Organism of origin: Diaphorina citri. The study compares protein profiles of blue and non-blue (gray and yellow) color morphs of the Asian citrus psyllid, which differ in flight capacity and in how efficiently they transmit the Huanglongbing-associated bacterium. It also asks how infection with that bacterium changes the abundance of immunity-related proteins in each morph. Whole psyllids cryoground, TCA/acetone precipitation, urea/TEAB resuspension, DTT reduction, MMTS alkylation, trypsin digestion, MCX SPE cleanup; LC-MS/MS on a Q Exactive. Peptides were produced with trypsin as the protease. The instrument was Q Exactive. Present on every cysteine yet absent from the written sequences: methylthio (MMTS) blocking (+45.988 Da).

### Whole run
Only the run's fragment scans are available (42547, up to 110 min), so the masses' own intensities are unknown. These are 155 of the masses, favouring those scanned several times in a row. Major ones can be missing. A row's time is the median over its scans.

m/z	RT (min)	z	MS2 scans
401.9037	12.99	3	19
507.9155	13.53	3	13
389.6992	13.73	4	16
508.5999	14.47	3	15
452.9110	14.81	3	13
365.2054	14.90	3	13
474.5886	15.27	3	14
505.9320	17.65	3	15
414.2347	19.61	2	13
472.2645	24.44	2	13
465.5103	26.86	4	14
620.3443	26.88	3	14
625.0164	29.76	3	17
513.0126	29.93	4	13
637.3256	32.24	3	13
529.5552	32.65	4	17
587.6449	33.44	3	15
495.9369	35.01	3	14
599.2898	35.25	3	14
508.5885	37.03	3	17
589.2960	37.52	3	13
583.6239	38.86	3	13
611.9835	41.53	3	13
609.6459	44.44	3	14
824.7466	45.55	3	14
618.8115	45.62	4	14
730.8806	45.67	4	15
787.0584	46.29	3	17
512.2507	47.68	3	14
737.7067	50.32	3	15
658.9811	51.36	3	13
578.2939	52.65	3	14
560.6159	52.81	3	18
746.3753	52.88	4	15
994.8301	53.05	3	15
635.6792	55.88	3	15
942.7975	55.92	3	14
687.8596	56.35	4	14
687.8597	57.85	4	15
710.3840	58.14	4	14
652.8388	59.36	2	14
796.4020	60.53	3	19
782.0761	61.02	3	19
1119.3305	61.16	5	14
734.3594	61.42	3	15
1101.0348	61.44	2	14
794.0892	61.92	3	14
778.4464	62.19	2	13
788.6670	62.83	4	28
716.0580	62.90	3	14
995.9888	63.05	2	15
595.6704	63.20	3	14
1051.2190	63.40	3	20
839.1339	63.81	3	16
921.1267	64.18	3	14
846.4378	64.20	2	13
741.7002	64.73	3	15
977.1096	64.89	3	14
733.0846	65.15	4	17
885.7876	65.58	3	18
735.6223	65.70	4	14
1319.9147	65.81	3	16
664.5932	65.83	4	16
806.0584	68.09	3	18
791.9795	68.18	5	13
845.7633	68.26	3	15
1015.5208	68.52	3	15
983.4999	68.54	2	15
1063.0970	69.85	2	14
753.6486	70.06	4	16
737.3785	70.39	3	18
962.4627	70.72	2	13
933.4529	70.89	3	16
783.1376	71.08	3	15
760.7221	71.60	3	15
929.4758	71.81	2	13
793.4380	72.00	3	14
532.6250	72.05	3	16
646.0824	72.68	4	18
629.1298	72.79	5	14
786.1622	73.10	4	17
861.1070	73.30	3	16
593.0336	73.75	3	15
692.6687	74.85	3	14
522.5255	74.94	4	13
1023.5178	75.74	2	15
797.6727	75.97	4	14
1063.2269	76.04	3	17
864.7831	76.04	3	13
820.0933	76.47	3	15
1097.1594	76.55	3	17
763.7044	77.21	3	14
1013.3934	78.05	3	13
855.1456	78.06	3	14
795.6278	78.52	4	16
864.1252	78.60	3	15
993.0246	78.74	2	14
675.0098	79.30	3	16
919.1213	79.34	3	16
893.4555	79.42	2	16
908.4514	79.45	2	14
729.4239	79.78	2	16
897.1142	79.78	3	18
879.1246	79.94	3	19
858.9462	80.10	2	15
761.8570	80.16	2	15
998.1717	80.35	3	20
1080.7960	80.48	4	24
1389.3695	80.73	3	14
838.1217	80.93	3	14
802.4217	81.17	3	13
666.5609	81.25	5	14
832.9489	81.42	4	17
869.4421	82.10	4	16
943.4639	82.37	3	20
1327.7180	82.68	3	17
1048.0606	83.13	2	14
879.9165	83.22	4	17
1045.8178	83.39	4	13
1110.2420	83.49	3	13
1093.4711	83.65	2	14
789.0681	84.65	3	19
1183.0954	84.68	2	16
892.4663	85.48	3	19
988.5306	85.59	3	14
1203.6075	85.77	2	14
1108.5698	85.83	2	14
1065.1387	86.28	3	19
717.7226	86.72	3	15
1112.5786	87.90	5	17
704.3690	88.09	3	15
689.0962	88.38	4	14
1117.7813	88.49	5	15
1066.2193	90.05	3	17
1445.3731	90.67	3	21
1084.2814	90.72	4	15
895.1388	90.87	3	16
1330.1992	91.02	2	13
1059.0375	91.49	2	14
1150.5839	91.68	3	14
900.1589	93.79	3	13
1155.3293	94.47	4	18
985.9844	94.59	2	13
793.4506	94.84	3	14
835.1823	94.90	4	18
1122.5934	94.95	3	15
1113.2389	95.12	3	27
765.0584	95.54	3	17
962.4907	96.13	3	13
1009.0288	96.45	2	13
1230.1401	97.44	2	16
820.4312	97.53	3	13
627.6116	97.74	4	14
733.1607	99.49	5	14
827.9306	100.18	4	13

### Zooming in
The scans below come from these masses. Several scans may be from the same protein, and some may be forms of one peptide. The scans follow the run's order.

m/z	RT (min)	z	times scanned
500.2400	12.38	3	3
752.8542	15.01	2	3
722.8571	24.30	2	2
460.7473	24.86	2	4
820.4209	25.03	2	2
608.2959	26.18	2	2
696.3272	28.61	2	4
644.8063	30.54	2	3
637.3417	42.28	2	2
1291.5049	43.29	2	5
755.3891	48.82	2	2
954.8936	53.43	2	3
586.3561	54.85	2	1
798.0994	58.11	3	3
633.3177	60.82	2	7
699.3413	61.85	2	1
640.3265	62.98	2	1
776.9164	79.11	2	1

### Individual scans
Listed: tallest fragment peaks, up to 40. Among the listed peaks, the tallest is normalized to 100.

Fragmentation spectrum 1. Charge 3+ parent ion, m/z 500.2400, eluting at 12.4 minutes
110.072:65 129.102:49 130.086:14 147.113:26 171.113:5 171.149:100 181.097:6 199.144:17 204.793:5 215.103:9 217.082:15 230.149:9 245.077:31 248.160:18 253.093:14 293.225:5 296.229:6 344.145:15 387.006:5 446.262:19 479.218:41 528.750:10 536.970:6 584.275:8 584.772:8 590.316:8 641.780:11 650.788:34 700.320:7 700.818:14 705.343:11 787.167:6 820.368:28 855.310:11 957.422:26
Fragment annotation: 147.113 [y1], 248.160 [y2], 650.788 [y11(2+)], 700.320 [y12(2+)], 199.144 [b2], 129.102 [y1-H2O], 130.086 [y1-NH3], 230.149 [y2-H2O], 641.780 [y11-H2O(2+)], 171.149 [a2]
Sequences that fit:
1. VVEQGNQLCFSTK (0.90)
Source protein: Vitellogenin-1-like (LOC103523873, A0A1S3DT76)

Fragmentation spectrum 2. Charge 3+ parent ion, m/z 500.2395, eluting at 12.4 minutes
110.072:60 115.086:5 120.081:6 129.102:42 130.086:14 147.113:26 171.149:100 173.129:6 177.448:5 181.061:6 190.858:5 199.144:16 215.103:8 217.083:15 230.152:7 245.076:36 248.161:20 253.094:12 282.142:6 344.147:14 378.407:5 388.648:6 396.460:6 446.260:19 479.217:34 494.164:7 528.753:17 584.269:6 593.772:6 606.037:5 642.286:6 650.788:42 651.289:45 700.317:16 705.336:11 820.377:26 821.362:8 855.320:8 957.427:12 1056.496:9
Same precursor as scan 1 and at about the same time. The peaks in common include that scan's b2, y1, y2, y11(2+) and y12(2+).
Fragment annotation: 147.113 [y1], 248.161 [y2], 650.788 [y11(2+)], 700.317 [y12(2+)], 199.144 [b2], 129.102 [y1-H2O], 130.086 [y1-NH3], 230.152 [y2-H2O], 171.149 [a2], 120.081 [F immonium], 651.289 [y11(2+) 13C]
Sequences that fit:
1. VVEQGNQLCFSTK (0.90)
Source protein: Vitellogenin-1-like (LOC103523873, A0A1S3DT76)

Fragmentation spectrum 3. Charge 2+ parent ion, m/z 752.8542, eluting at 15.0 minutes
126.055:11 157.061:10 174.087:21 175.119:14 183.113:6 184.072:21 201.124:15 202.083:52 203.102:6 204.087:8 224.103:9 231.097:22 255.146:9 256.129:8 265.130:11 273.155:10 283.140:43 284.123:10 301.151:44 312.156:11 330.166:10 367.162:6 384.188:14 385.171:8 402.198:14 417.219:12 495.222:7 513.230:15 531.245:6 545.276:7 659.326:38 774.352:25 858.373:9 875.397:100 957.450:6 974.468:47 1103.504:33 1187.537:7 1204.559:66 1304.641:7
Fragment annotation: 175.119 [y1], 417.219 [y3], 545.276 [y4], 659.326 [y5], 774.352 [y6], 875.397 [y7], 974.468 [y8], 1103.504 [y9], 1204.559 [y10], 202.083 [b2], 301.151 [b3], 402.198 [b4], 531.245 [b5], 858.373 [y7-NH3], 957.450 [y8-NH3], 1187.537 [y10-NH3], 184.072 [b2-H2O], 283.140 [b3-H2O], 284.123 [b3-NH3], 384.188 [b4-H2O], 385.171 [b4-NH3], 513.230 [b5-H2O], 174.087 [a2], 273.155 [a3], 183.113 [internal-VT-H2O], 201.124 [internal-VT], 203.102 [internal-TE-CO], 231.097 [internal-TE], 312.156 [internal-VTE-H2O], 330.166 [internal-VTE]
Sequences that fit:
1. NSVTEVTDNQNQR (0.99)
Source protein: Vitellogenin-1-like (LOC103523873, A0A1S3DT76)

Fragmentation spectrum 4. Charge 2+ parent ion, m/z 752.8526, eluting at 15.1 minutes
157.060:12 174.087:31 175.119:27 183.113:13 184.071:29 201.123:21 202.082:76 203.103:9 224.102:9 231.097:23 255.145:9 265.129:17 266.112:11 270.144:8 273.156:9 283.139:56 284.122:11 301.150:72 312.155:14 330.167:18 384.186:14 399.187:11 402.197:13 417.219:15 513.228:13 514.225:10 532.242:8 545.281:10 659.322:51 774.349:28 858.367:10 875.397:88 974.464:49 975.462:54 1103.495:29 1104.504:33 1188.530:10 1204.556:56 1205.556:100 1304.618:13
The same precursor as scan 3 and at about the same time. Recurring here: that scan's y1, y3, y4, y5, y6, y7, y8 and y10.
Fragment annotation: 175.119 [y1], 417.219 [y3], 545.281 [y4], 659.322 [y5], 774.349 [y6], 875.397 [y7], 974.464 [y8], 1204.556 [y10], 202.082 [b2], 301.150 [b3], 402.197 [b4], 858.367 [y7-NH3], 184.071 [b2-H2O], 283.139 [b3-H2O], 284.122 [b3-NH3], 384.186 [b4-H2O], 513.228 [b5-H2O], 174.087 [a2], 273.156 [a3], 183.113 [internal-VT-H2O], 201.123 [internal-VT], 203.103 [internal-TE-CO], 231.097 [internal-TE], 312.155 [internal-VTE-H2O], 330.167 [internal-VTE], 975.462 [y8 13C]
Sequences that fit:
1. NSVTEVTDNQNQR (0.99)
Source protein: Vitellogenin-1-like (LOC103523873, A0A1S3DT76)

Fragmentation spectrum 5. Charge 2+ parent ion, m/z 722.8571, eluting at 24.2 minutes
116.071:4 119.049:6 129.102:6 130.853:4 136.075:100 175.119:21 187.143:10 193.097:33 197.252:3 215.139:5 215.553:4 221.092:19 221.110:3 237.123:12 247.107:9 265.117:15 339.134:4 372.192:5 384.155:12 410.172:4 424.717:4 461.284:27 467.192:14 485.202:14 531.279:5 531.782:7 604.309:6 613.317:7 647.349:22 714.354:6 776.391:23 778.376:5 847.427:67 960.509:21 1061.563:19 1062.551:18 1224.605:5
Fragment annotation: 175.119 [y1], 461.284 [y4], 647.349 [y6], 776.391 [y7], 847.427 [y8], 960.509 [y9], 1061.563 [y10], 531.279 [y10(2+)], 221.092 [b2], 384.155 [b3], 485.202 [b4], 604.309 [y11-NH3(2+)], 467.192 [b4-H2O], 193.097 [a2], 187.143 [internal-TL-CO], 215.139 [internal-TL], 237.123 [internal-YT-CO], 247.107 [internal-YT-H2O], 265.117 [internal-YT], 136.075 [Y immonium]
Sequences that fit:
1. GYYTLAEADGTKR (0.99)
Source protein: Cuticle protein 21-like (LOC103515660, A0A3Q0J6I0)

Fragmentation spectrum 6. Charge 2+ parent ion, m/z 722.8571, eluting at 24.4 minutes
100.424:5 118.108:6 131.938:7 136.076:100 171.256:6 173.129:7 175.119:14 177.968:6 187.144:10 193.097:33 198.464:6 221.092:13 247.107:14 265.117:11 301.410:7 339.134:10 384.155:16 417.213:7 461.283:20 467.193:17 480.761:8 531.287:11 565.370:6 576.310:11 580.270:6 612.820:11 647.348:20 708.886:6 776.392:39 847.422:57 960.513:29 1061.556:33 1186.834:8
Same precursor as scan 5 and at about the same time. Shared peaks include scan 5's y1, y4, y6, y7, y8, y9, y10 and y10(2+).
Fragment annotation: 175.119 [y1], 461.283 [y4], 576.310 [y5], 647.348 [y6], 776.392 [y7], 847.422 [y8], 960.513 [y9], 480.761 [y9(2+)], 1061.556 [y10], 531.287 [y10(2+)], 612.820 [y11(2+)], 221.092 [b2], 384.155 [b3], 467.193 [b4-H2O], 193.097 [a2], 247.107 [internal-YT-H2O], 265.117 [internal-YT], 136.076 [Y immonium]
Sequences that fit:
1. GYYTLAEADGTKR (0.99)
Source protein: Cuticle protein 21-like (LOC103515660, A0A3Q0J6I0)

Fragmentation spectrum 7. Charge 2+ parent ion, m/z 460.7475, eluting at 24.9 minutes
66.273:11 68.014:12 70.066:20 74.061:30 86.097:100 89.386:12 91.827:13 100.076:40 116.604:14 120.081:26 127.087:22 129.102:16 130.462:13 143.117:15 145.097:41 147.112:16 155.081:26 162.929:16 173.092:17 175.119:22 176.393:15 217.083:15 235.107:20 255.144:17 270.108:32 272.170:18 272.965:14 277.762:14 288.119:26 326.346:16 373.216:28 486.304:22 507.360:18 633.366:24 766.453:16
Fragment annotation: 175.119 [y1], 272.170 [y2], 373.216 [y3], 486.304 [y4], 633.366 [y5], 173.092 [b2], 288.119 [b3], 255.144 [y2-NH3], 155.081 [b2-H2O], 270.108 [b3-H2O], 145.097 [a2], 217.083 [internal-TD], 70.066 [P immonium], 74.061 [T immonium], 86.097 [L/I immonium], 120.081 [F immonium]
Sequences that fit:
1. ATDFITPR (0.99)
Source protein: Vitellogenin-1-like (LOC103523873, A0A1S3DT76)

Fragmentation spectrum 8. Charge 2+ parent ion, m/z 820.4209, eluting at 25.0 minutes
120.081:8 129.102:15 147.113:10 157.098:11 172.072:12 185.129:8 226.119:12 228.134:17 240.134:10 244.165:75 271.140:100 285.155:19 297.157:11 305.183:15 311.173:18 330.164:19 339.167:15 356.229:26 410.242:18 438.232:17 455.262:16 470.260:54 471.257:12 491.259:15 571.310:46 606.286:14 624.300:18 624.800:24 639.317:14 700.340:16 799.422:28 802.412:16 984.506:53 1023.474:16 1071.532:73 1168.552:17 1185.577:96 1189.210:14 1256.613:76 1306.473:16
Fragment annotation: 147.113 [y1], 244.165 [y2], 470.260 [y4], 571.310 [y5], 799.422 [y7], 984.506 [y9], 1071.532 [y10], 1185.577 [y11], 1256.613 [y12], 157.098 [b2], 271.140 [b3], 455.262 [b5], 1168.552 [y11-NH3], 438.232 [b5-NH3], 639.317 [b7-NH3], 129.102 [a2], 172.072 [internal-GN], 185.129 [internal-LA], 228.134 [internal-NL], 285.155 [internal-GNL], 330.164 [internal-VET]
Sequences that fit:
1. VGNLANSGQVETPEPK (0.99)
Source protein: Nidogen-2 (LOC103511096, A0A3Q0J1D5)

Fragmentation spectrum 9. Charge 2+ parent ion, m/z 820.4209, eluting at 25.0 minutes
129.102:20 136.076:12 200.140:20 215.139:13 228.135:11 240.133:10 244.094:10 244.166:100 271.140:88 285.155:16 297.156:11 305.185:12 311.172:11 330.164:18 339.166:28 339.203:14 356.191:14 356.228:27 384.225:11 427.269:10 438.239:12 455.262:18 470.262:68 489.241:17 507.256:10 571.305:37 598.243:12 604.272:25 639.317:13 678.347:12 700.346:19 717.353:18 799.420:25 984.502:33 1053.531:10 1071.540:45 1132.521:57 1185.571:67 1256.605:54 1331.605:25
The same precursor as scan 8 and at about the same time. The peaks in common include scan 8's y2, y4, y5, y7, y9, y10, y11 and y12.
Fragment annotation: 244.166 [y2], 470.262 [y4], 571.305 [y5], 700.346 [y6], 799.420 [y7], 984.502 [y9], 1071.540 [y10], 1185.571 [y11], 1256.605 [y12], 271.140 [b3], 384.225 [b4], 455.262 [b5], 1053.531 [y10-H2O], 438.239 [b5-NH3], 639.317 [b7-NH3], 129.102 [a2], 356.228 [a4], 427.269 [a5], 200.140 [internal-NL-CO], 228.135 [internal-NL], 285.155 [internal-GNL], 330.164 [internal-VET], 356.191 [internal-GNLA]
Sequences that fit:
1. VGNLANSGQVETPEPK (0.99)
Source protein: Nidogen-2 (LOC103511096, A0A3Q0J1D5)

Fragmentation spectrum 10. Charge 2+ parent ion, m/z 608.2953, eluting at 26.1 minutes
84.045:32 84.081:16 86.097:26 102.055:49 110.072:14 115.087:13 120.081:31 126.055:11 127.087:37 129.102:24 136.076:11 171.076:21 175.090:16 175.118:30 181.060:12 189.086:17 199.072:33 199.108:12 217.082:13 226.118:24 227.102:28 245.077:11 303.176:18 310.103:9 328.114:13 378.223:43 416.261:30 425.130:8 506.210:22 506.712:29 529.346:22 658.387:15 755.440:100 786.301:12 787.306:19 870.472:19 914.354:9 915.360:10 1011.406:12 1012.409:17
Fragment annotation: 175.118 [y1], 303.176 [y2], 416.261 [y3], 529.346 [y4], 658.387 [y5], 755.440 [y6], 378.223 [y6(2+)], 870.472 [y7], 217.082 [b2], 199.072 [b2-H2O], 328.114 [b3-H2O], 102.055 [a1], 189.086 [a2], 199.108 [internal-PE-CO], 227.102 [internal-PE], 245.077 [internal-ED], 84.045 [E-H2O immonium], 86.097 [L/I immonium]
Sequences that fit:
1. ESEDPELLQR (0.99)
Source protein: Nidogen-2 (LOC103511096, A0A3Q0J1D5)

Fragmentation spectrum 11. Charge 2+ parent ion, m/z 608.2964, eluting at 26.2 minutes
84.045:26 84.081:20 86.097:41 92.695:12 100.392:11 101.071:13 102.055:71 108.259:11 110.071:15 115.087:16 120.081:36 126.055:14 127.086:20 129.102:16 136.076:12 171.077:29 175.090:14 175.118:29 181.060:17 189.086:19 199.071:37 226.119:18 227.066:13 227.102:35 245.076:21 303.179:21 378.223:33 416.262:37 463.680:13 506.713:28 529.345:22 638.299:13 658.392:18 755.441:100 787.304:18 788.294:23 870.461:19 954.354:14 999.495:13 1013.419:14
Same precursor as scan 10 and at about the same time. Recurring here: scan 10's y1, y2, y3, y4, y5, y6, y6(2+) and y7.
Fragment annotation: 175.118 [y1], 303.179 [y2], 416.262 [y3], 529.345 [y4], 658.392 [y5], 755.441 [y6], 378.223 [y6(2+)], 870.461 [y7], 999.495 [y8], 199.071 [b2-H2O], 102.055 [a1], 189.086 [a2], 227.066 [internal-ED-H2O], 227.102 [internal-PE], 245.076 [internal-ED], 84.045 [E-H2O immonium], 86.097 [L/I immonium], 101.071 [Q immonium]
Sequences that fit:
1. ESEDPELLQR (0.99)
Source protein: Nidogen-2 (LOC103511096, A0A3Q0J1D5)

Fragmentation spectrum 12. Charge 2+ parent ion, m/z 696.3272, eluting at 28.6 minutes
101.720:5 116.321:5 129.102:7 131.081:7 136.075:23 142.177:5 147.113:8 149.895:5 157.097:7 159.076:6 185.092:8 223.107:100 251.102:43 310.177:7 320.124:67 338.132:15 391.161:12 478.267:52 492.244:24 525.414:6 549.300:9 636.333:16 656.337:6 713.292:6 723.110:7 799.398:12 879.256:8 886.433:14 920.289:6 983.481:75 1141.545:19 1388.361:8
Fragment annotation: 147.113 [y1], 310.177 [y2], 478.267 [y4], 549.300 [y5], 636.333 [y6], 799.398 [y7], 886.433 [y8], 983.481 [y9], 492.244 [y9(2+)], 1141.545 [y11], 251.102 [b2], 338.132 [b3], 129.102 [y1-H2O], 320.124 [b3-H2O], 391.161 [b4-H2O], 223.107 [a2], 131.081 [internal-SA-CO], 157.097 [internal-PS-CO], 159.076 [internal-SA], 185.092 [internal-PS], 136.075 [Y immonium]
Sequences that fit:
1. SYSAPSYSAPAYK (0.99)
Source protein: Cuticle protein 21-like (LOC103515660, A0A3Q0J6I0)

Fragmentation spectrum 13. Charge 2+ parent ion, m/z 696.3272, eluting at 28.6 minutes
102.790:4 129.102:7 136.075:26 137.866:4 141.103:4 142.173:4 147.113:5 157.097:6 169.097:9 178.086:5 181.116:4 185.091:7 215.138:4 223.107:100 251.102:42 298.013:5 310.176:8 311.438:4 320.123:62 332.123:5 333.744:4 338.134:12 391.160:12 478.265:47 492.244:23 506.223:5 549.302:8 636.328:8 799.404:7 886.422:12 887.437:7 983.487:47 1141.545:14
The same precursor as scan 12 and at about the same time. Shared peaks include that scan's y4, y5, y6, y7, y8, y9, y9(2+) and y11.
Fragment annotation: 147.113 [y1], 310.176 [y2], 478.265 [y4], 549.302 [y5], 636.328 [y6], 799.404 [y7], 886.422 [y8], 983.487 [y9], 492.244 [y9(2+)], 1141.545 [y11], 251.102 [b2], 338.134 [b3], 506.223 [b5], 129.102 [y1-H2O], 320.123 [b3-H2O], 391.160 [b4-H2O], 223.107 [a2], 141.103 [internal-AP-CO], 157.097 [internal-PS-CO], 169.097 [internal-AP], 185.091 [internal-PS], 136.075 [Y immonium]
Sequences that fit:
1. SYSAPSYSAPAYK (0.99)
Source protein: Cuticle protein 21-like (LOC103515660, A0A3Q0J6I0)

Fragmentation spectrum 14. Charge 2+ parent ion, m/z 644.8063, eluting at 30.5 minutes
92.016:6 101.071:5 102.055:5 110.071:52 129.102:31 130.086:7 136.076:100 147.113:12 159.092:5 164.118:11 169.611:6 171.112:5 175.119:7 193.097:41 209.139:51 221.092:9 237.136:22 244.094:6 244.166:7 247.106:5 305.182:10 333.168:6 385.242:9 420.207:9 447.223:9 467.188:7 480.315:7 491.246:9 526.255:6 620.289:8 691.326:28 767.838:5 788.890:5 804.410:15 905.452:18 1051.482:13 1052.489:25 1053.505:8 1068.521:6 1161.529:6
Against scan 5, this peptide measures about 156.10 Da lighter. The peaks in common include that scan's b2. Shifted by that mass: scan 5's y4 to 305.182 (y3 here), y6 to 491.246 (y5 here), y7 to 620.289 (y6 here), y8 to 691.326 (y7 here), y9 to 804.410 (y8 here).
Fragment annotation: 147.113 [y1], 305.182 [y3], 420.207 [y4], 491.246 [y5], 620.289 [y6], 691.326 [y7], 804.410 [y8], 905.452 [y9], 1068.521 [y10], 221.092 [b2], 129.102 [y1-H2O], 130.086 [y1-NH3], 526.255 [y10-NH3(2+)], 467.188 [b4-H2O], 193.097 [a2], 244.094 [internal-ADG], 102.055 [E immonium], 136.076 [Y immonium]
Sequences that fit:
1. GYYTLAEADGTK (0.99)
Source protein: Cuticle protein 21-like (LOC103515660, A0A3Q0J6I0)

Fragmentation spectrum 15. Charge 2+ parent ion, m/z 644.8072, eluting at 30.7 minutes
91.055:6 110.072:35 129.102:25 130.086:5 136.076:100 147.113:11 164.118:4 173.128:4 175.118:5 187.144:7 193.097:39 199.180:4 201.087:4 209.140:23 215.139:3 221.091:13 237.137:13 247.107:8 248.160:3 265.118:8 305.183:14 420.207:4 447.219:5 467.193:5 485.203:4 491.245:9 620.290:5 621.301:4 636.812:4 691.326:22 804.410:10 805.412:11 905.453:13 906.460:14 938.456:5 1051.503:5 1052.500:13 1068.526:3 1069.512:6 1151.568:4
The same precursor as scan 14 and at about the same time. The peaks in common include that scan's y3, y4, y5, y6, y7, y8, y9 and y10.
Fragment annotation: 147.113 [y1], 248.160 [y2], 305.183 [y3], 420.207 [y4], 491.245 [y5], 620.290 [y6], 691.326 [y7], 804.410 [y8], 905.453 [y9], 1068.526 [y10], 221.091 [b2], 485.203 [b4], 129.102 [y1-H2O], 130.086 [y1-NH3], 1051.503 [y10-NH3], 467.193 [b4-H2O], 193.097 [a2], 187.144 [internal-TL-CO], 201.087 [internal-AE], 215.139 [internal-TL], 247.107 [internal-YT-H2O], 265.118 [internal-YT], 136.076 [Y immonium], 906.460 [y9 13C]
Sequences that fit:
1. GYYTLAEADGTK (0.99)
Source protein: Cuticle protein 21-like (LOC103515660, A0A3Q0J6I0)

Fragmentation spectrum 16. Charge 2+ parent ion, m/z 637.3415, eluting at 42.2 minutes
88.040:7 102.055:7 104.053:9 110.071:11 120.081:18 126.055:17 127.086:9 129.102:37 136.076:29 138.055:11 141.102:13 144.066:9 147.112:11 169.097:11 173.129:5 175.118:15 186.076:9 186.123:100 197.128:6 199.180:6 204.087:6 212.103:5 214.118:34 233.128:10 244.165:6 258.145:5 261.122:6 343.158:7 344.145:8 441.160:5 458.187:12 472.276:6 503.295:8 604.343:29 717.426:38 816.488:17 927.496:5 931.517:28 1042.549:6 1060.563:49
Fragment annotation: 175.118 [y1], 503.295 [y4], 604.343 [y5], 717.426 [y6], 816.488 [y7], 931.517 [y8], 1060.563 [y9], 214.118 [b2], 343.158 [b3], 458.187 [b4], 1042.549 [y9-H2O], 441.160 [b4-NH3], 186.123 [a2], 344.145 [internal-VED], 88.040 [D immonium], 102.055 [E immonium]
Sequences that fit:
1. NVEDVITTNIR (0.99)
Source protein: Nidogen-2 (LOC103511096, A0A3Q0J1D5)

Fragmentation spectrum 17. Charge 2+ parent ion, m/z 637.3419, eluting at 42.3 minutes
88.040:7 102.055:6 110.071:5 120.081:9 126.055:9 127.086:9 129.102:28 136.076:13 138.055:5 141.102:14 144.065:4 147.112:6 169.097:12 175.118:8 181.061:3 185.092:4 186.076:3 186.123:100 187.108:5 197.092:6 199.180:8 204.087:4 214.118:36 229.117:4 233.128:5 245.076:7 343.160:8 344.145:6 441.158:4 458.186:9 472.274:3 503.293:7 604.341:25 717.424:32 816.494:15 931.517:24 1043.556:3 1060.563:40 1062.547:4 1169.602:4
Same precursor as scan 16 and at about the same time. Shared peaks include that scan's b4, y1, y4, y5, y6, y7, y8 and y9.
Fragment annotation: 175.118 [y1], 503.293 [y4], 604.341 [y5], 717.424 [y6], 816.494 [y7], 931.517 [y8], 1060.563 [y9], 214.118 [b2], 343.160 [b3], 458.186 [b4], 197.092 [b2-NH3], 441.158 [b4-NH3], 186.123 [a2], 229.117 [internal-VE], 245.076 [internal-ED], 344.145 [internal-VED], 88.040 [D immonium], 102.055 [E immonium]
Sequences that fit:
1. NVEDVITTNIR (0.99)
Source protein: Nidogen-2 (LOC103511096, A0A3Q0J1D5)

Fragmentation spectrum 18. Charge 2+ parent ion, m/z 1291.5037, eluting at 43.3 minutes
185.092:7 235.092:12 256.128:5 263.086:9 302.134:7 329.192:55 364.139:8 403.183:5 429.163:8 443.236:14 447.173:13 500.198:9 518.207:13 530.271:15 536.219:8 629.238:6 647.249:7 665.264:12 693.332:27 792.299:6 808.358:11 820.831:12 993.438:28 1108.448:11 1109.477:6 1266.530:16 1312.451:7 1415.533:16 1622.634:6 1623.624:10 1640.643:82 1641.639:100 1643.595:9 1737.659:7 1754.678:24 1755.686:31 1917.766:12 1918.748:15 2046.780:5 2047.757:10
Fragment annotation: 329.192 [y3], 443.236 [y4], 530.271 [y5], 693.332 [y6], 808.358 [y7], 993.438 [y9], 1108.448 [y10], 1266.530 [y12], 1415.533 [y13], 1640.643 [y15], 820.831 [y15(2+)], 1754.678 [y16], 1917.766 [y17], 2046.780 [y18], 263.086 [b2], 364.139 [b3], 536.219 [b5], 665.264 [b6], 1622.634 [y15-H2O], 1623.624 [y15-NH3], 1737.659 [y16-NH3], 447.173 [b4-H2O], 518.207 [b5-H2O], 647.249 [b6-H2O], 235.092 [a2], 302.134 [internal-TAE], 403.183 [internal-TTAE], 1641.639 [y15 13C], 1755.686 [y16 13C]
Sequences that fit:
1. CITTAEYNPQCGTDGQDYSNPGR (0.99)
Source protein: Wiskott-Aldrich syndrome protein family member 2 (LOC103507255, A0A3Q0INT8)

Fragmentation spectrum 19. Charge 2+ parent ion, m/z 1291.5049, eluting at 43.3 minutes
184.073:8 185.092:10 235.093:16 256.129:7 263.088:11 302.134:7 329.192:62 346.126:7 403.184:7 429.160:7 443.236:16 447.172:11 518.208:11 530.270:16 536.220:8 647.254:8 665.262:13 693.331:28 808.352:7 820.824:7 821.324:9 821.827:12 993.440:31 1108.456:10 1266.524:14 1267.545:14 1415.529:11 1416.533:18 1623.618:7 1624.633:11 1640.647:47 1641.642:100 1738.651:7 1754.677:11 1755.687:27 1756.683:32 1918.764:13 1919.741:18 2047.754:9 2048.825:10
Same precursor as scan 18 and at about the same time. The peaks in common include scan 18's y7, y9, y10, y12, y13, y15, y15(2+) and y16.
Fragment annotation: 329.192 [y3], 443.236 [y4], 530.270 [y5], 693.331 [y6], 808.352 [y7], 993.440 [y9], 1108.456 [y10], 1266.524 [y12], 1415.529 [y13], 1640.647 [y15], 820.824 [y15(2+)], 1754.677 [y16], 263.088 [b2], 536.220 [b5], 665.262 [b6], 1623.618 [y15-NH3], 346.126 [b3-H2O], 447.172 [b4-H2O], 518.208 [b5-H2O], 647.254 [b6-H2O], 235.093 [a2], 302.134 [internal-TAE], 403.184 [internal-TTAE], 821.324 [y15(2+) 13C], 821.827 [y15(2+) 13C2], 1416.533 [y13 13C], 1624.633 [y15-NH3 13C]
Sequences that fit:
1. CITTAEYNPQCGTDGQDYSNPGR (0.99)
Source protein: Wiskott-Aldrich syndrome protein family member 2 (LOC103507255, A0A3Q0INT8)

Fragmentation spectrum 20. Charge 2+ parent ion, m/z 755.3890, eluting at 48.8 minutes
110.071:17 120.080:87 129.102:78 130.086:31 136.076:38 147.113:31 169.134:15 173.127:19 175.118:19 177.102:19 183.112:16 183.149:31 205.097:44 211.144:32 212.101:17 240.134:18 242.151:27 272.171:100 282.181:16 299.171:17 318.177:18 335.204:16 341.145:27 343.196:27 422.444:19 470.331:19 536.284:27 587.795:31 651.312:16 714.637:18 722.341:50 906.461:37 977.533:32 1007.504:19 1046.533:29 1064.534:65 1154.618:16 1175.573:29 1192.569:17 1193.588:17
Fragment annotation: 147.113 [y1], 536.284 [y4], 651.312 [y5], 722.341 [y6], 906.461 [y8], 1007.504 [y9], 1064.534 [y10], 205.097 [b2], 318.177 [b3], 129.102 [y1-H2O], 130.086 [y1-NH3], 1046.533 [y10-H2O], 1175.573 [y11-NH3], 587.795 [y11-H2O(2+)], 177.102 [a2], 242.151 [internal-IQ], 299.171 [internal-GIQ], 343.196 [internal-GTAL], 120.080 [F immonium]
Sequences that fit:
1. FGIQGTALADNFQK (0.99)
Source protein: Proteasome subunit beta (LOC103513094, A0A1S3D7T1)

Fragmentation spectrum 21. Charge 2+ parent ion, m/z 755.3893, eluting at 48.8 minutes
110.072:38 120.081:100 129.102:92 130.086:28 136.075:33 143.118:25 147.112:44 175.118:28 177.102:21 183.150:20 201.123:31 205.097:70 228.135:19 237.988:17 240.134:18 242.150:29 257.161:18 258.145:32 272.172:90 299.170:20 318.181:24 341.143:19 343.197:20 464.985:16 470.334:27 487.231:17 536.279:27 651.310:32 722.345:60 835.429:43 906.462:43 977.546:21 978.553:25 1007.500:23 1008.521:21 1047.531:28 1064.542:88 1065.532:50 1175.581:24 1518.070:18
Same precursor as scan 20 and at about the same time. Shared peaks include scan 20's b3, y1, y4, y5, y6, y8, y9 and y10.
Fragment annotation: 147.112 [y1], 536.279 [y4], 651.310 [y5], 722.345 [y6], 835.429 [y7], 906.462 [y8], 1007.500 [y9], 1064.542 [y10], 205.097 [b2], 318.181 [b3], 129.102 [y1-H2O], 130.086 [y1-NH3], 257.161 [y2-H2O], 258.145 [y2-NH3], 1175.581 [y11-NH3], 177.102 [a2], 242.150 [internal-IQ], 299.170 [internal-GIQ], 343.197 [internal-GTAL], 120.081 [F immonium]
Sequences that fit:
1. FGIQGTALADNFQK (0.99)
Source protein: Proteasome subunit beta (LOC103513094, A0A1S3D7T1)

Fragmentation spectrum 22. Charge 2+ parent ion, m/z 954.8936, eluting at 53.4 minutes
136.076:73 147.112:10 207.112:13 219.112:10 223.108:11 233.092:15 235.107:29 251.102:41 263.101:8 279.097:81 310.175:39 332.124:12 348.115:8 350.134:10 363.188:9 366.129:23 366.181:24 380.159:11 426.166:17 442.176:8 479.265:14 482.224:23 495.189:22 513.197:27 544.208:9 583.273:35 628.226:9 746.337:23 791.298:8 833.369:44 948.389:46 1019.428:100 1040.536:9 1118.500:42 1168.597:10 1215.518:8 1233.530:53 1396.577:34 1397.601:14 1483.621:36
Fragment annotation: 147.112 [y1], 310.175 [y2], 482.224 [y4], 583.273 [y5], 746.337 [y6], 833.369 [y7], 948.389 [y8], 1019.428 [y9], 1118.500 [y10], 1233.530 [y11], 1396.577 [y12], 1483.621 [y13], 279.097 [b2], 426.166 [b3], 513.197 [b4], 791.298 [b6], 1215.518 [y11-H2O], 495.189 [b4-H2O], 251.102 [a2], 207.112 [internal-FS-CO], 235.107 [internal-FS], 263.101 [internal-DF], 332.124 [internal-DFS-H2O], 350.134 [internal-DFS], 366.129 [internal-SYD], 136.076 [Y immonium]
Sequences that fit:
1. YDFSYDVADSYTGDYK (0.99)
Source protein: Cuticle protein 21-like (LOC103515660, A0A3Q0J6I0)

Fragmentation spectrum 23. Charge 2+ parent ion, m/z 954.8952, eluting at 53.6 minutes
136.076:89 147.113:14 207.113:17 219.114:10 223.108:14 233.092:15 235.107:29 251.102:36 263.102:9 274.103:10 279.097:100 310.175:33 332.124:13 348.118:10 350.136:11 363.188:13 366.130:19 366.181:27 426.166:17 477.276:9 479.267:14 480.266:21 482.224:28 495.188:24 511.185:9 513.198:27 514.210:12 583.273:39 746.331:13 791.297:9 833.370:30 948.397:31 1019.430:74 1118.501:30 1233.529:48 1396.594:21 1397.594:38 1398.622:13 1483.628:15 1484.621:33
Same precursor as scan 22 and at about the same time. The peaks in common include that scan's y6, y7, y8, y9, y10, y11, y12 and y13.
Fragment annotation: 147.113 [y1], 310.175 [y2], 482.224 [y4], 583.273 [y5], 746.331 [y6], 833.370 [y7], 948.397 [y8], 1019.430 [y9], 1118.501 [y10], 1233.529 [y11], 1396.594 [y12], 1483.628 [y13], 279.097 [b2], 426.166 [b3], 513.198 [b4], 791.297 [b6], 495.188 [b4-H2O], 251.102 [a2], 207.113 [internal-FS-CO], 235.107 [internal-FS], 263.102 [internal-DF], 274.103 [internal-ADS], 332.124 [internal-DFS-H2O], 348.118 [internal-SYD-H2O], 350.136 [internal-DFS], 366.130 [internal-SYD], 136.076 [Y immonium]
Sequences that fit:
1. YDFSYDVADSYTGDYK (0.99)
Source protein: Cuticle protein 21-like (LOC103515660, A0A3Q0J6I0)

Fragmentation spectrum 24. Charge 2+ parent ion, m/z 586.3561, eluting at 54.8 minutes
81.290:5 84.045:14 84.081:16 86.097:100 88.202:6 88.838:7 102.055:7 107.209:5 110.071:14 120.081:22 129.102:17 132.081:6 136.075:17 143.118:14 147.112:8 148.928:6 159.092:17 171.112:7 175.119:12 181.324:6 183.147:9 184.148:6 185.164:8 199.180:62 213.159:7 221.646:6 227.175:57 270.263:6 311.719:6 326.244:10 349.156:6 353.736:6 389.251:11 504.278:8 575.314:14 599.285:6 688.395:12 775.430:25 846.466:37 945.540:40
Fragment annotation: 175.119 [y1], 389.251 [y3], 504.278 [y4], 575.314 [y5], 688.395 [y6], 775.430 [y7], 846.466 [y8], 945.540 [y9], 227.175 [b2], 326.244 [b3], 199.180 [a2], 143.118 [internal-VA-CO], 171.112 [internal-VA], 185.164 [internal-LV-CO], 213.159 [internal-LV], 86.097 [L/I immonium]
Sequences that fit:
1. ILVASIADLTR (0.99)
Source protein: Protein yellow-like (LOC103513958, A0A1S3D9F2)

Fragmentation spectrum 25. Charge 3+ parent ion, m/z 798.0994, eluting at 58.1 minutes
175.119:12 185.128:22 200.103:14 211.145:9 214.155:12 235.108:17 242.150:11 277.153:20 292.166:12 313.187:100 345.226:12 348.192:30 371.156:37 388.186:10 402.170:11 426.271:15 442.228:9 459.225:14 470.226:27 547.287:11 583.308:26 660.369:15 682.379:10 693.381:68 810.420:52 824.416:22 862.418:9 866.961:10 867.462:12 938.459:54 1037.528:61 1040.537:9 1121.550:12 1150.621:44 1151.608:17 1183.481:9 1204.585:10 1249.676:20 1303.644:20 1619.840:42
Fragment annotation: 175.119 [y1], 345.226 [y3], 693.381 [y6], 824.416 [y7], 938.459 [y8], 1037.528 [y9], 1150.621 [y10], 1249.676 [y11], 1619.840 [y15], 810.420 [y15(2+)], 866.961 [y16(2+)], 1040.537 [y19(2+)], 185.128 [b2], 313.187 [b3], 426.271 [b4], 660.369 [b6], 200.103 [internal-AQ], 211.145 [internal-LP], 214.155 [internal-QI-CO], 235.108 [internal-YA], 242.150 [internal-QI], 277.153 [internal-IY], 348.192 [internal-IYA], 371.156 [internal-PSGE], 470.226 [internal-PSGEV], 583.308 [internal-PSGEVI], 867.462 [y16(2+) 13C]
Sequences that fit:
1. IAQIYALPSGEVIVNMPNHGLR (0.99)
Source protein: Vitellogenin-1-like (LOC103523873, A0A1S3DT76)

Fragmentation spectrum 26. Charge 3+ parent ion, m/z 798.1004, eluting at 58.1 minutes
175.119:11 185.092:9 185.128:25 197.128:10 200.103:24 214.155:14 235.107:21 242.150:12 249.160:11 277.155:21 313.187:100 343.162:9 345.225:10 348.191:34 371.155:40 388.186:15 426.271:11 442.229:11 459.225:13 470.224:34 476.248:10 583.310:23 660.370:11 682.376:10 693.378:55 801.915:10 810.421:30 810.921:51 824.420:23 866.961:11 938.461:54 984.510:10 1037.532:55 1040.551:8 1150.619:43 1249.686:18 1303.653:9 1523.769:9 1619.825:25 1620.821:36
Same precursor as scan 25 and at about the same time. The peaks in common include that scan's y8, y9, y10, y11, y15, y15(2+), y16(2+) and y19(2+).
Fragment annotation: 175.119 [y1], 345.225 [y3], 693.378 [y6], 824.420 [y7], 938.461 [y8], 1037.532 [y9], 1150.619 [y10], 1249.686 [y11], 1619.825 [y15], 810.421 [y15(2+)], 866.961 [y16(2+)], 1040.551 [y19(2+)], 185.128 [b2], 313.187 [b3], 426.271 [b4], 660.370 [b6], 185.092 [internal-PS], 200.103 [internal-AQ], 214.155 [internal-QI-CO], 235.107 [internal-YA], 242.150 [internal-QI], 249.160 [internal-IY-CO], 277.155 [internal-IY], 348.191 [internal-IYA], 371.155 [internal-PSGE], 470.224 [internal-PSGEV], 476.248 [internal-AQIY], 583.310 [internal-PSGEVI], 810.921 [y15(2+) 13C], 1620.821 [y15 13C]
Sequences that fit:
1. IAQIYALPSGEVIVNMPNHGLR (0.99)
Source protein: Vitellogenin-1-like (LOC103523873, A0A1S3DT76)

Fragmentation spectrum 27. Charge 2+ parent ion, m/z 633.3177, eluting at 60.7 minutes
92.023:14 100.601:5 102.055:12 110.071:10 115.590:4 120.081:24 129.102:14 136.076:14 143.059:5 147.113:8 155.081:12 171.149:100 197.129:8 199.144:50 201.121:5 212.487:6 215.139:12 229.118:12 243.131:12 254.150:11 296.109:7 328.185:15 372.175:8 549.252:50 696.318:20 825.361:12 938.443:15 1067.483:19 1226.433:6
Fragment annotation: 147.113 [y1], 296.109 [y2], 549.252 [y5], 696.318 [y6], 825.361 [y7], 938.443 [y8], 1067.483 [y9], 199.144 [b2], 328.185 [b3], 129.102 [y1-H2O], 171.149 [a2], 155.081 [internal-PG], 201.121 [internal-VE-CO], 229.118 [internal-VE], 254.150 [internal-PGV], 372.175 [internal-EIE], 102.055 [E immonium], 120.081 [F immonium]
Sequences that fit:
1. VVEIEFPGVCK (0.99)
Source protein: Wiskott-Aldrich syndrome protein family member 2 (LOC103507255, A0A3Q0INT8)

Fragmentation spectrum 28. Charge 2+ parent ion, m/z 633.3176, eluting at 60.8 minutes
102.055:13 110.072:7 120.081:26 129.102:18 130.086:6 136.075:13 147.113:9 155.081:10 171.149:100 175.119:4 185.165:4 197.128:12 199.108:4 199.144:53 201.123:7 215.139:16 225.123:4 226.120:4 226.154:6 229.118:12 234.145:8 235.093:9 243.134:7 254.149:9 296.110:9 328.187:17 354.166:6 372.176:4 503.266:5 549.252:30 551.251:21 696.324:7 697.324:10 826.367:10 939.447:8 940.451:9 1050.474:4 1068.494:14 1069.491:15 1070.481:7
Same precursor as scan 27 and at about the same time. The peaks in common include that scan's b2, b3, y1, y2, y5 and y6.
Fragment annotation: 147.113 [y1], 296.110 [y2], 549.252 [y5], 696.324 [y6], 199.144 [b2], 328.187 [b3], 129.102 [y1-H2O], 130.086 [y1-NH3], 171.149 [a2], 155.081 [internal-PG], 201.123 [internal-VE-CO], 215.139 [internal-EI-CO], 225.123 [internal-EI-H2O], 229.118 [internal-VE], 243.134 [internal-EI], 254.149 [internal-PGV], 354.166 [internal-EIE-H2O], 372.176 [internal-EIE], 102.055 [E immonium], 120.081 [F immonium]
Sequences that fit:
1. VVEIEFPGVCK (0.99)
Source protein: Wiskott-Aldrich syndrome protein family member 2 (LOC103507255, A0A3Q0INT8)

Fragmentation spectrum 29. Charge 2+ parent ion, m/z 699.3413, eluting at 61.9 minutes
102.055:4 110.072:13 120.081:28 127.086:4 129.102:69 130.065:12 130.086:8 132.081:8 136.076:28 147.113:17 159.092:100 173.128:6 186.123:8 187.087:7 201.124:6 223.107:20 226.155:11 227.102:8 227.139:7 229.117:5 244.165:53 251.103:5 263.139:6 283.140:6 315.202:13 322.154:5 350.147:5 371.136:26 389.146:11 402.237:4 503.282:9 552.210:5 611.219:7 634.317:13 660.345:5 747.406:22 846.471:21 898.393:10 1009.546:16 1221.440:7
Fragment annotation: 147.113 [y1], 244.165 [y2], 315.202 [y3], 402.237 [y4], 503.282 [y5], 634.317 [y6], 747.406 [y7], 846.471 [y8], 1009.546 [y9], 389.146 [b3], 552.210 [b4], 129.102 [y1-H2O], 130.086 [y1-NH3], 226.155 [y2-H2O], 227.139 [y2-NH3], 371.136 [b3-H2O], 263.139 [internal-YV], 322.154 [internal-WY-CO], 350.147 [internal-WY], 136.076 [Y immonium], 159.092 [W immonium]
Sequences that fit:
1. DSWYVLMTSAPK (0.99)
Source protein: Vitellogenin-1-like (LOC103523873, A0A1S3DT76)

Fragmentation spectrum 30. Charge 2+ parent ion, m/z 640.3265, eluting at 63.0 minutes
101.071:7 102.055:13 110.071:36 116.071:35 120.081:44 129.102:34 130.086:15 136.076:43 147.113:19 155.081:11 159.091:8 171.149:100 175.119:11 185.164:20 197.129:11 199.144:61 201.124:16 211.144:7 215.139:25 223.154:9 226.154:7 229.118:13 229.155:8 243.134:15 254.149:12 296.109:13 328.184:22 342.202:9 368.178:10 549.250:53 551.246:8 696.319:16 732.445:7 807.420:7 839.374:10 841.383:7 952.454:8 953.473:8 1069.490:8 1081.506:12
Against scan 27, the neutral mass is about 14.02 Da heavier. The peaks in common include scan 27's b2, b3, y1, y2, y5 and y6. Shifted by that mass: that scan's y7 to 839.374, y8 to 952.454, y9 to 1081.506.
Fragment annotation: 147.113 [y1], 296.109 [y2], 549.250 [y5], 696.319 [y6], 839.374 [y7], 952.454 [y8], 1081.506 [y9], 199.144 [b2], 328.184 [b3], 129.102 [y1-H2O], 130.086 [y1-NH3], 171.149 [a2], 155.081 [internal-PG], 201.124 [internal-VE-CO], 215.139 [internal-EI-CO], 229.118 [internal-VE], 243.134 [internal-EI], 254.149 [internal-PGV], 342.202 [internal-VEI], 102.055 [E immonium], 120.081 [F immonium]
Sequences that fit:
1. VVEIE[+14.0157]FPGVCK (0.90)
Source protein: Wiskott-Aldrich syndrome protein family member 2 (LOC103507255, A0A3Q0INT8)

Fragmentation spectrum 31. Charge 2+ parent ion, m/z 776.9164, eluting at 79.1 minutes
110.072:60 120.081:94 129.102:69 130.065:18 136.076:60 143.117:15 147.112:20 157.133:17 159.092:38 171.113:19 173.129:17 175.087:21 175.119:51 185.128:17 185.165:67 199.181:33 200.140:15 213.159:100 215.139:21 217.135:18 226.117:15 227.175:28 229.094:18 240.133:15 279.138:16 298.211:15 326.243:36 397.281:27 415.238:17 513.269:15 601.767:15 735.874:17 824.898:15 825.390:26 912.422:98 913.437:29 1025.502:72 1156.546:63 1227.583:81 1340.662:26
Fragment annotation: 175.119 [y1], 825.390 [y6], 912.422 [y7], 1025.502 [y8], 1156.546 [y9], 1227.583 [y10], 1340.662 [y11], 213.159 [b2], 326.243 [b3], 397.281 [b4], 185.165 [a2], 157.133 [internal-LA-CO], 185.128 [internal-LA], 199.181 [internal-LL-CO], 227.175 [internal-LL], 298.211 [internal-LLA], 136.076 [Y immonium]
Sequences that fit:
1. VLLAMISNMLYER (0.99)
Source protein: Proteasome subunit beta (LOC103513094, A0A1S3D7T1)

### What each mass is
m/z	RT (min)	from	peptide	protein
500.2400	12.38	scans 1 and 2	VVEQGNQLCFSTK	Vitellogenin-1-like (A0A1S3DT76)
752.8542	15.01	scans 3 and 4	NSVTEVTDNQNQR	Vitellogenin-1-like (A0A1S3DT76)
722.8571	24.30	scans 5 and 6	GYYTLAEADGTKR	Cuticle protein 21-like (A0A3Q0J6I0)
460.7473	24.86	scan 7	ATDFITPR	Vitellogenin-1-like (A0A1S3DT76)
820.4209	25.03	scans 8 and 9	VGNLANSGQVETPEPK	Nidogen-2 (A0A3Q0J1D5)
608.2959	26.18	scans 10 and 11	ESEDPELLQR	Nidogen-2 (A0A3Q0J1D5)
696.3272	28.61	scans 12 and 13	SYSAPSYSAPAYK	Cuticle protein 21-like (A0A3Q0J6I0)
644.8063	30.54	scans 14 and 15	GYYTLAEADGTK	Cuticle protein 21-like (A0A3Q0J6I0)
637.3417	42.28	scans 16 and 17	NVEDVITTNIR	Nidogen-2 (A0A3Q0J1D5)
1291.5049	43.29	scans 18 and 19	CITTAEYNPQCGTDGQDYSNPGR	Wiskott-Aldrich syndrome protein family member 2 (A0A3Q0INT8)
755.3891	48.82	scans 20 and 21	FGIQGTALADNFQK	Proteasome subunit beta (A0A1S3D7T1)
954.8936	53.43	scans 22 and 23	YDFSYDVADSYTGDYK	Cuticle protein 21-like (A0A3Q0J6I0)
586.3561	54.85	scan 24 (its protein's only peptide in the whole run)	ILVASIADLTR	Protein yellow-like (A0A1S3D9F2) (rests on one peptide)
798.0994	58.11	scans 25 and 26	IAQIYALPSGEVIVNMPNHGLR	Vitellogenin-1-like (A0A1S3DT76)
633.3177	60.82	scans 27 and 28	VVEIEFPGVCK	Wiskott-Aldrich syndrome protein family member 2 (A0A3Q0INT8)
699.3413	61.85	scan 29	DSWYVLMTSAPK	Vitellogenin-1-like (A0A1S3DT76)
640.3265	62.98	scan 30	VVEIE[+14.0157]FPGVCK	Wiskott-Aldrich syndrome protein family member 2 (A0A3Q0INT8)
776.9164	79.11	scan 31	VLLAMISNMLYER	Proteasome subunit beta (A0A1S3D7T1)

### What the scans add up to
- Scans 1, 2, 3, 4, 7, 25, 26 and 29: 5 peptides of Vitellogenin-1-like (LOC103523873, A0A1S3DT76). These scans cover residues 229-240, 310-344, 376-383 and 523-535 of its 557 residues.
- Scans 5, 6, 12, 13, 14, 15, 22 and 23: 4 peptides of Cuticle protein 21-like (LOC103515660, A0A3Q0J6I0). These scans cover residues 76-91, 104-116 and 138-150 of its 289 residues.
- Scans 8, 9, 10, 11, 16 and 17: 3 peptides of Nidogen-2 (LOC103511096, A0A3Q0J1D5). These scans cover residues 29-38, 159-174 and 1102-1112 of its 1301 residues.
- Scans 18, 19, 27, 28 and 30: 2 peptides of Wiskott-Aldrich syndrome protein family member 2 (LOC103507255, A0A3Q0INT8). These scans cover residues 164-186 and 196-206 of its 217 residues.
- Scans 20, 21 and 31: 2 peptides of Proteasome subunit beta (LOC103513094, A0A1S3D7T1). These scans cover residues 28-41 and 86-98 of its 205 residues.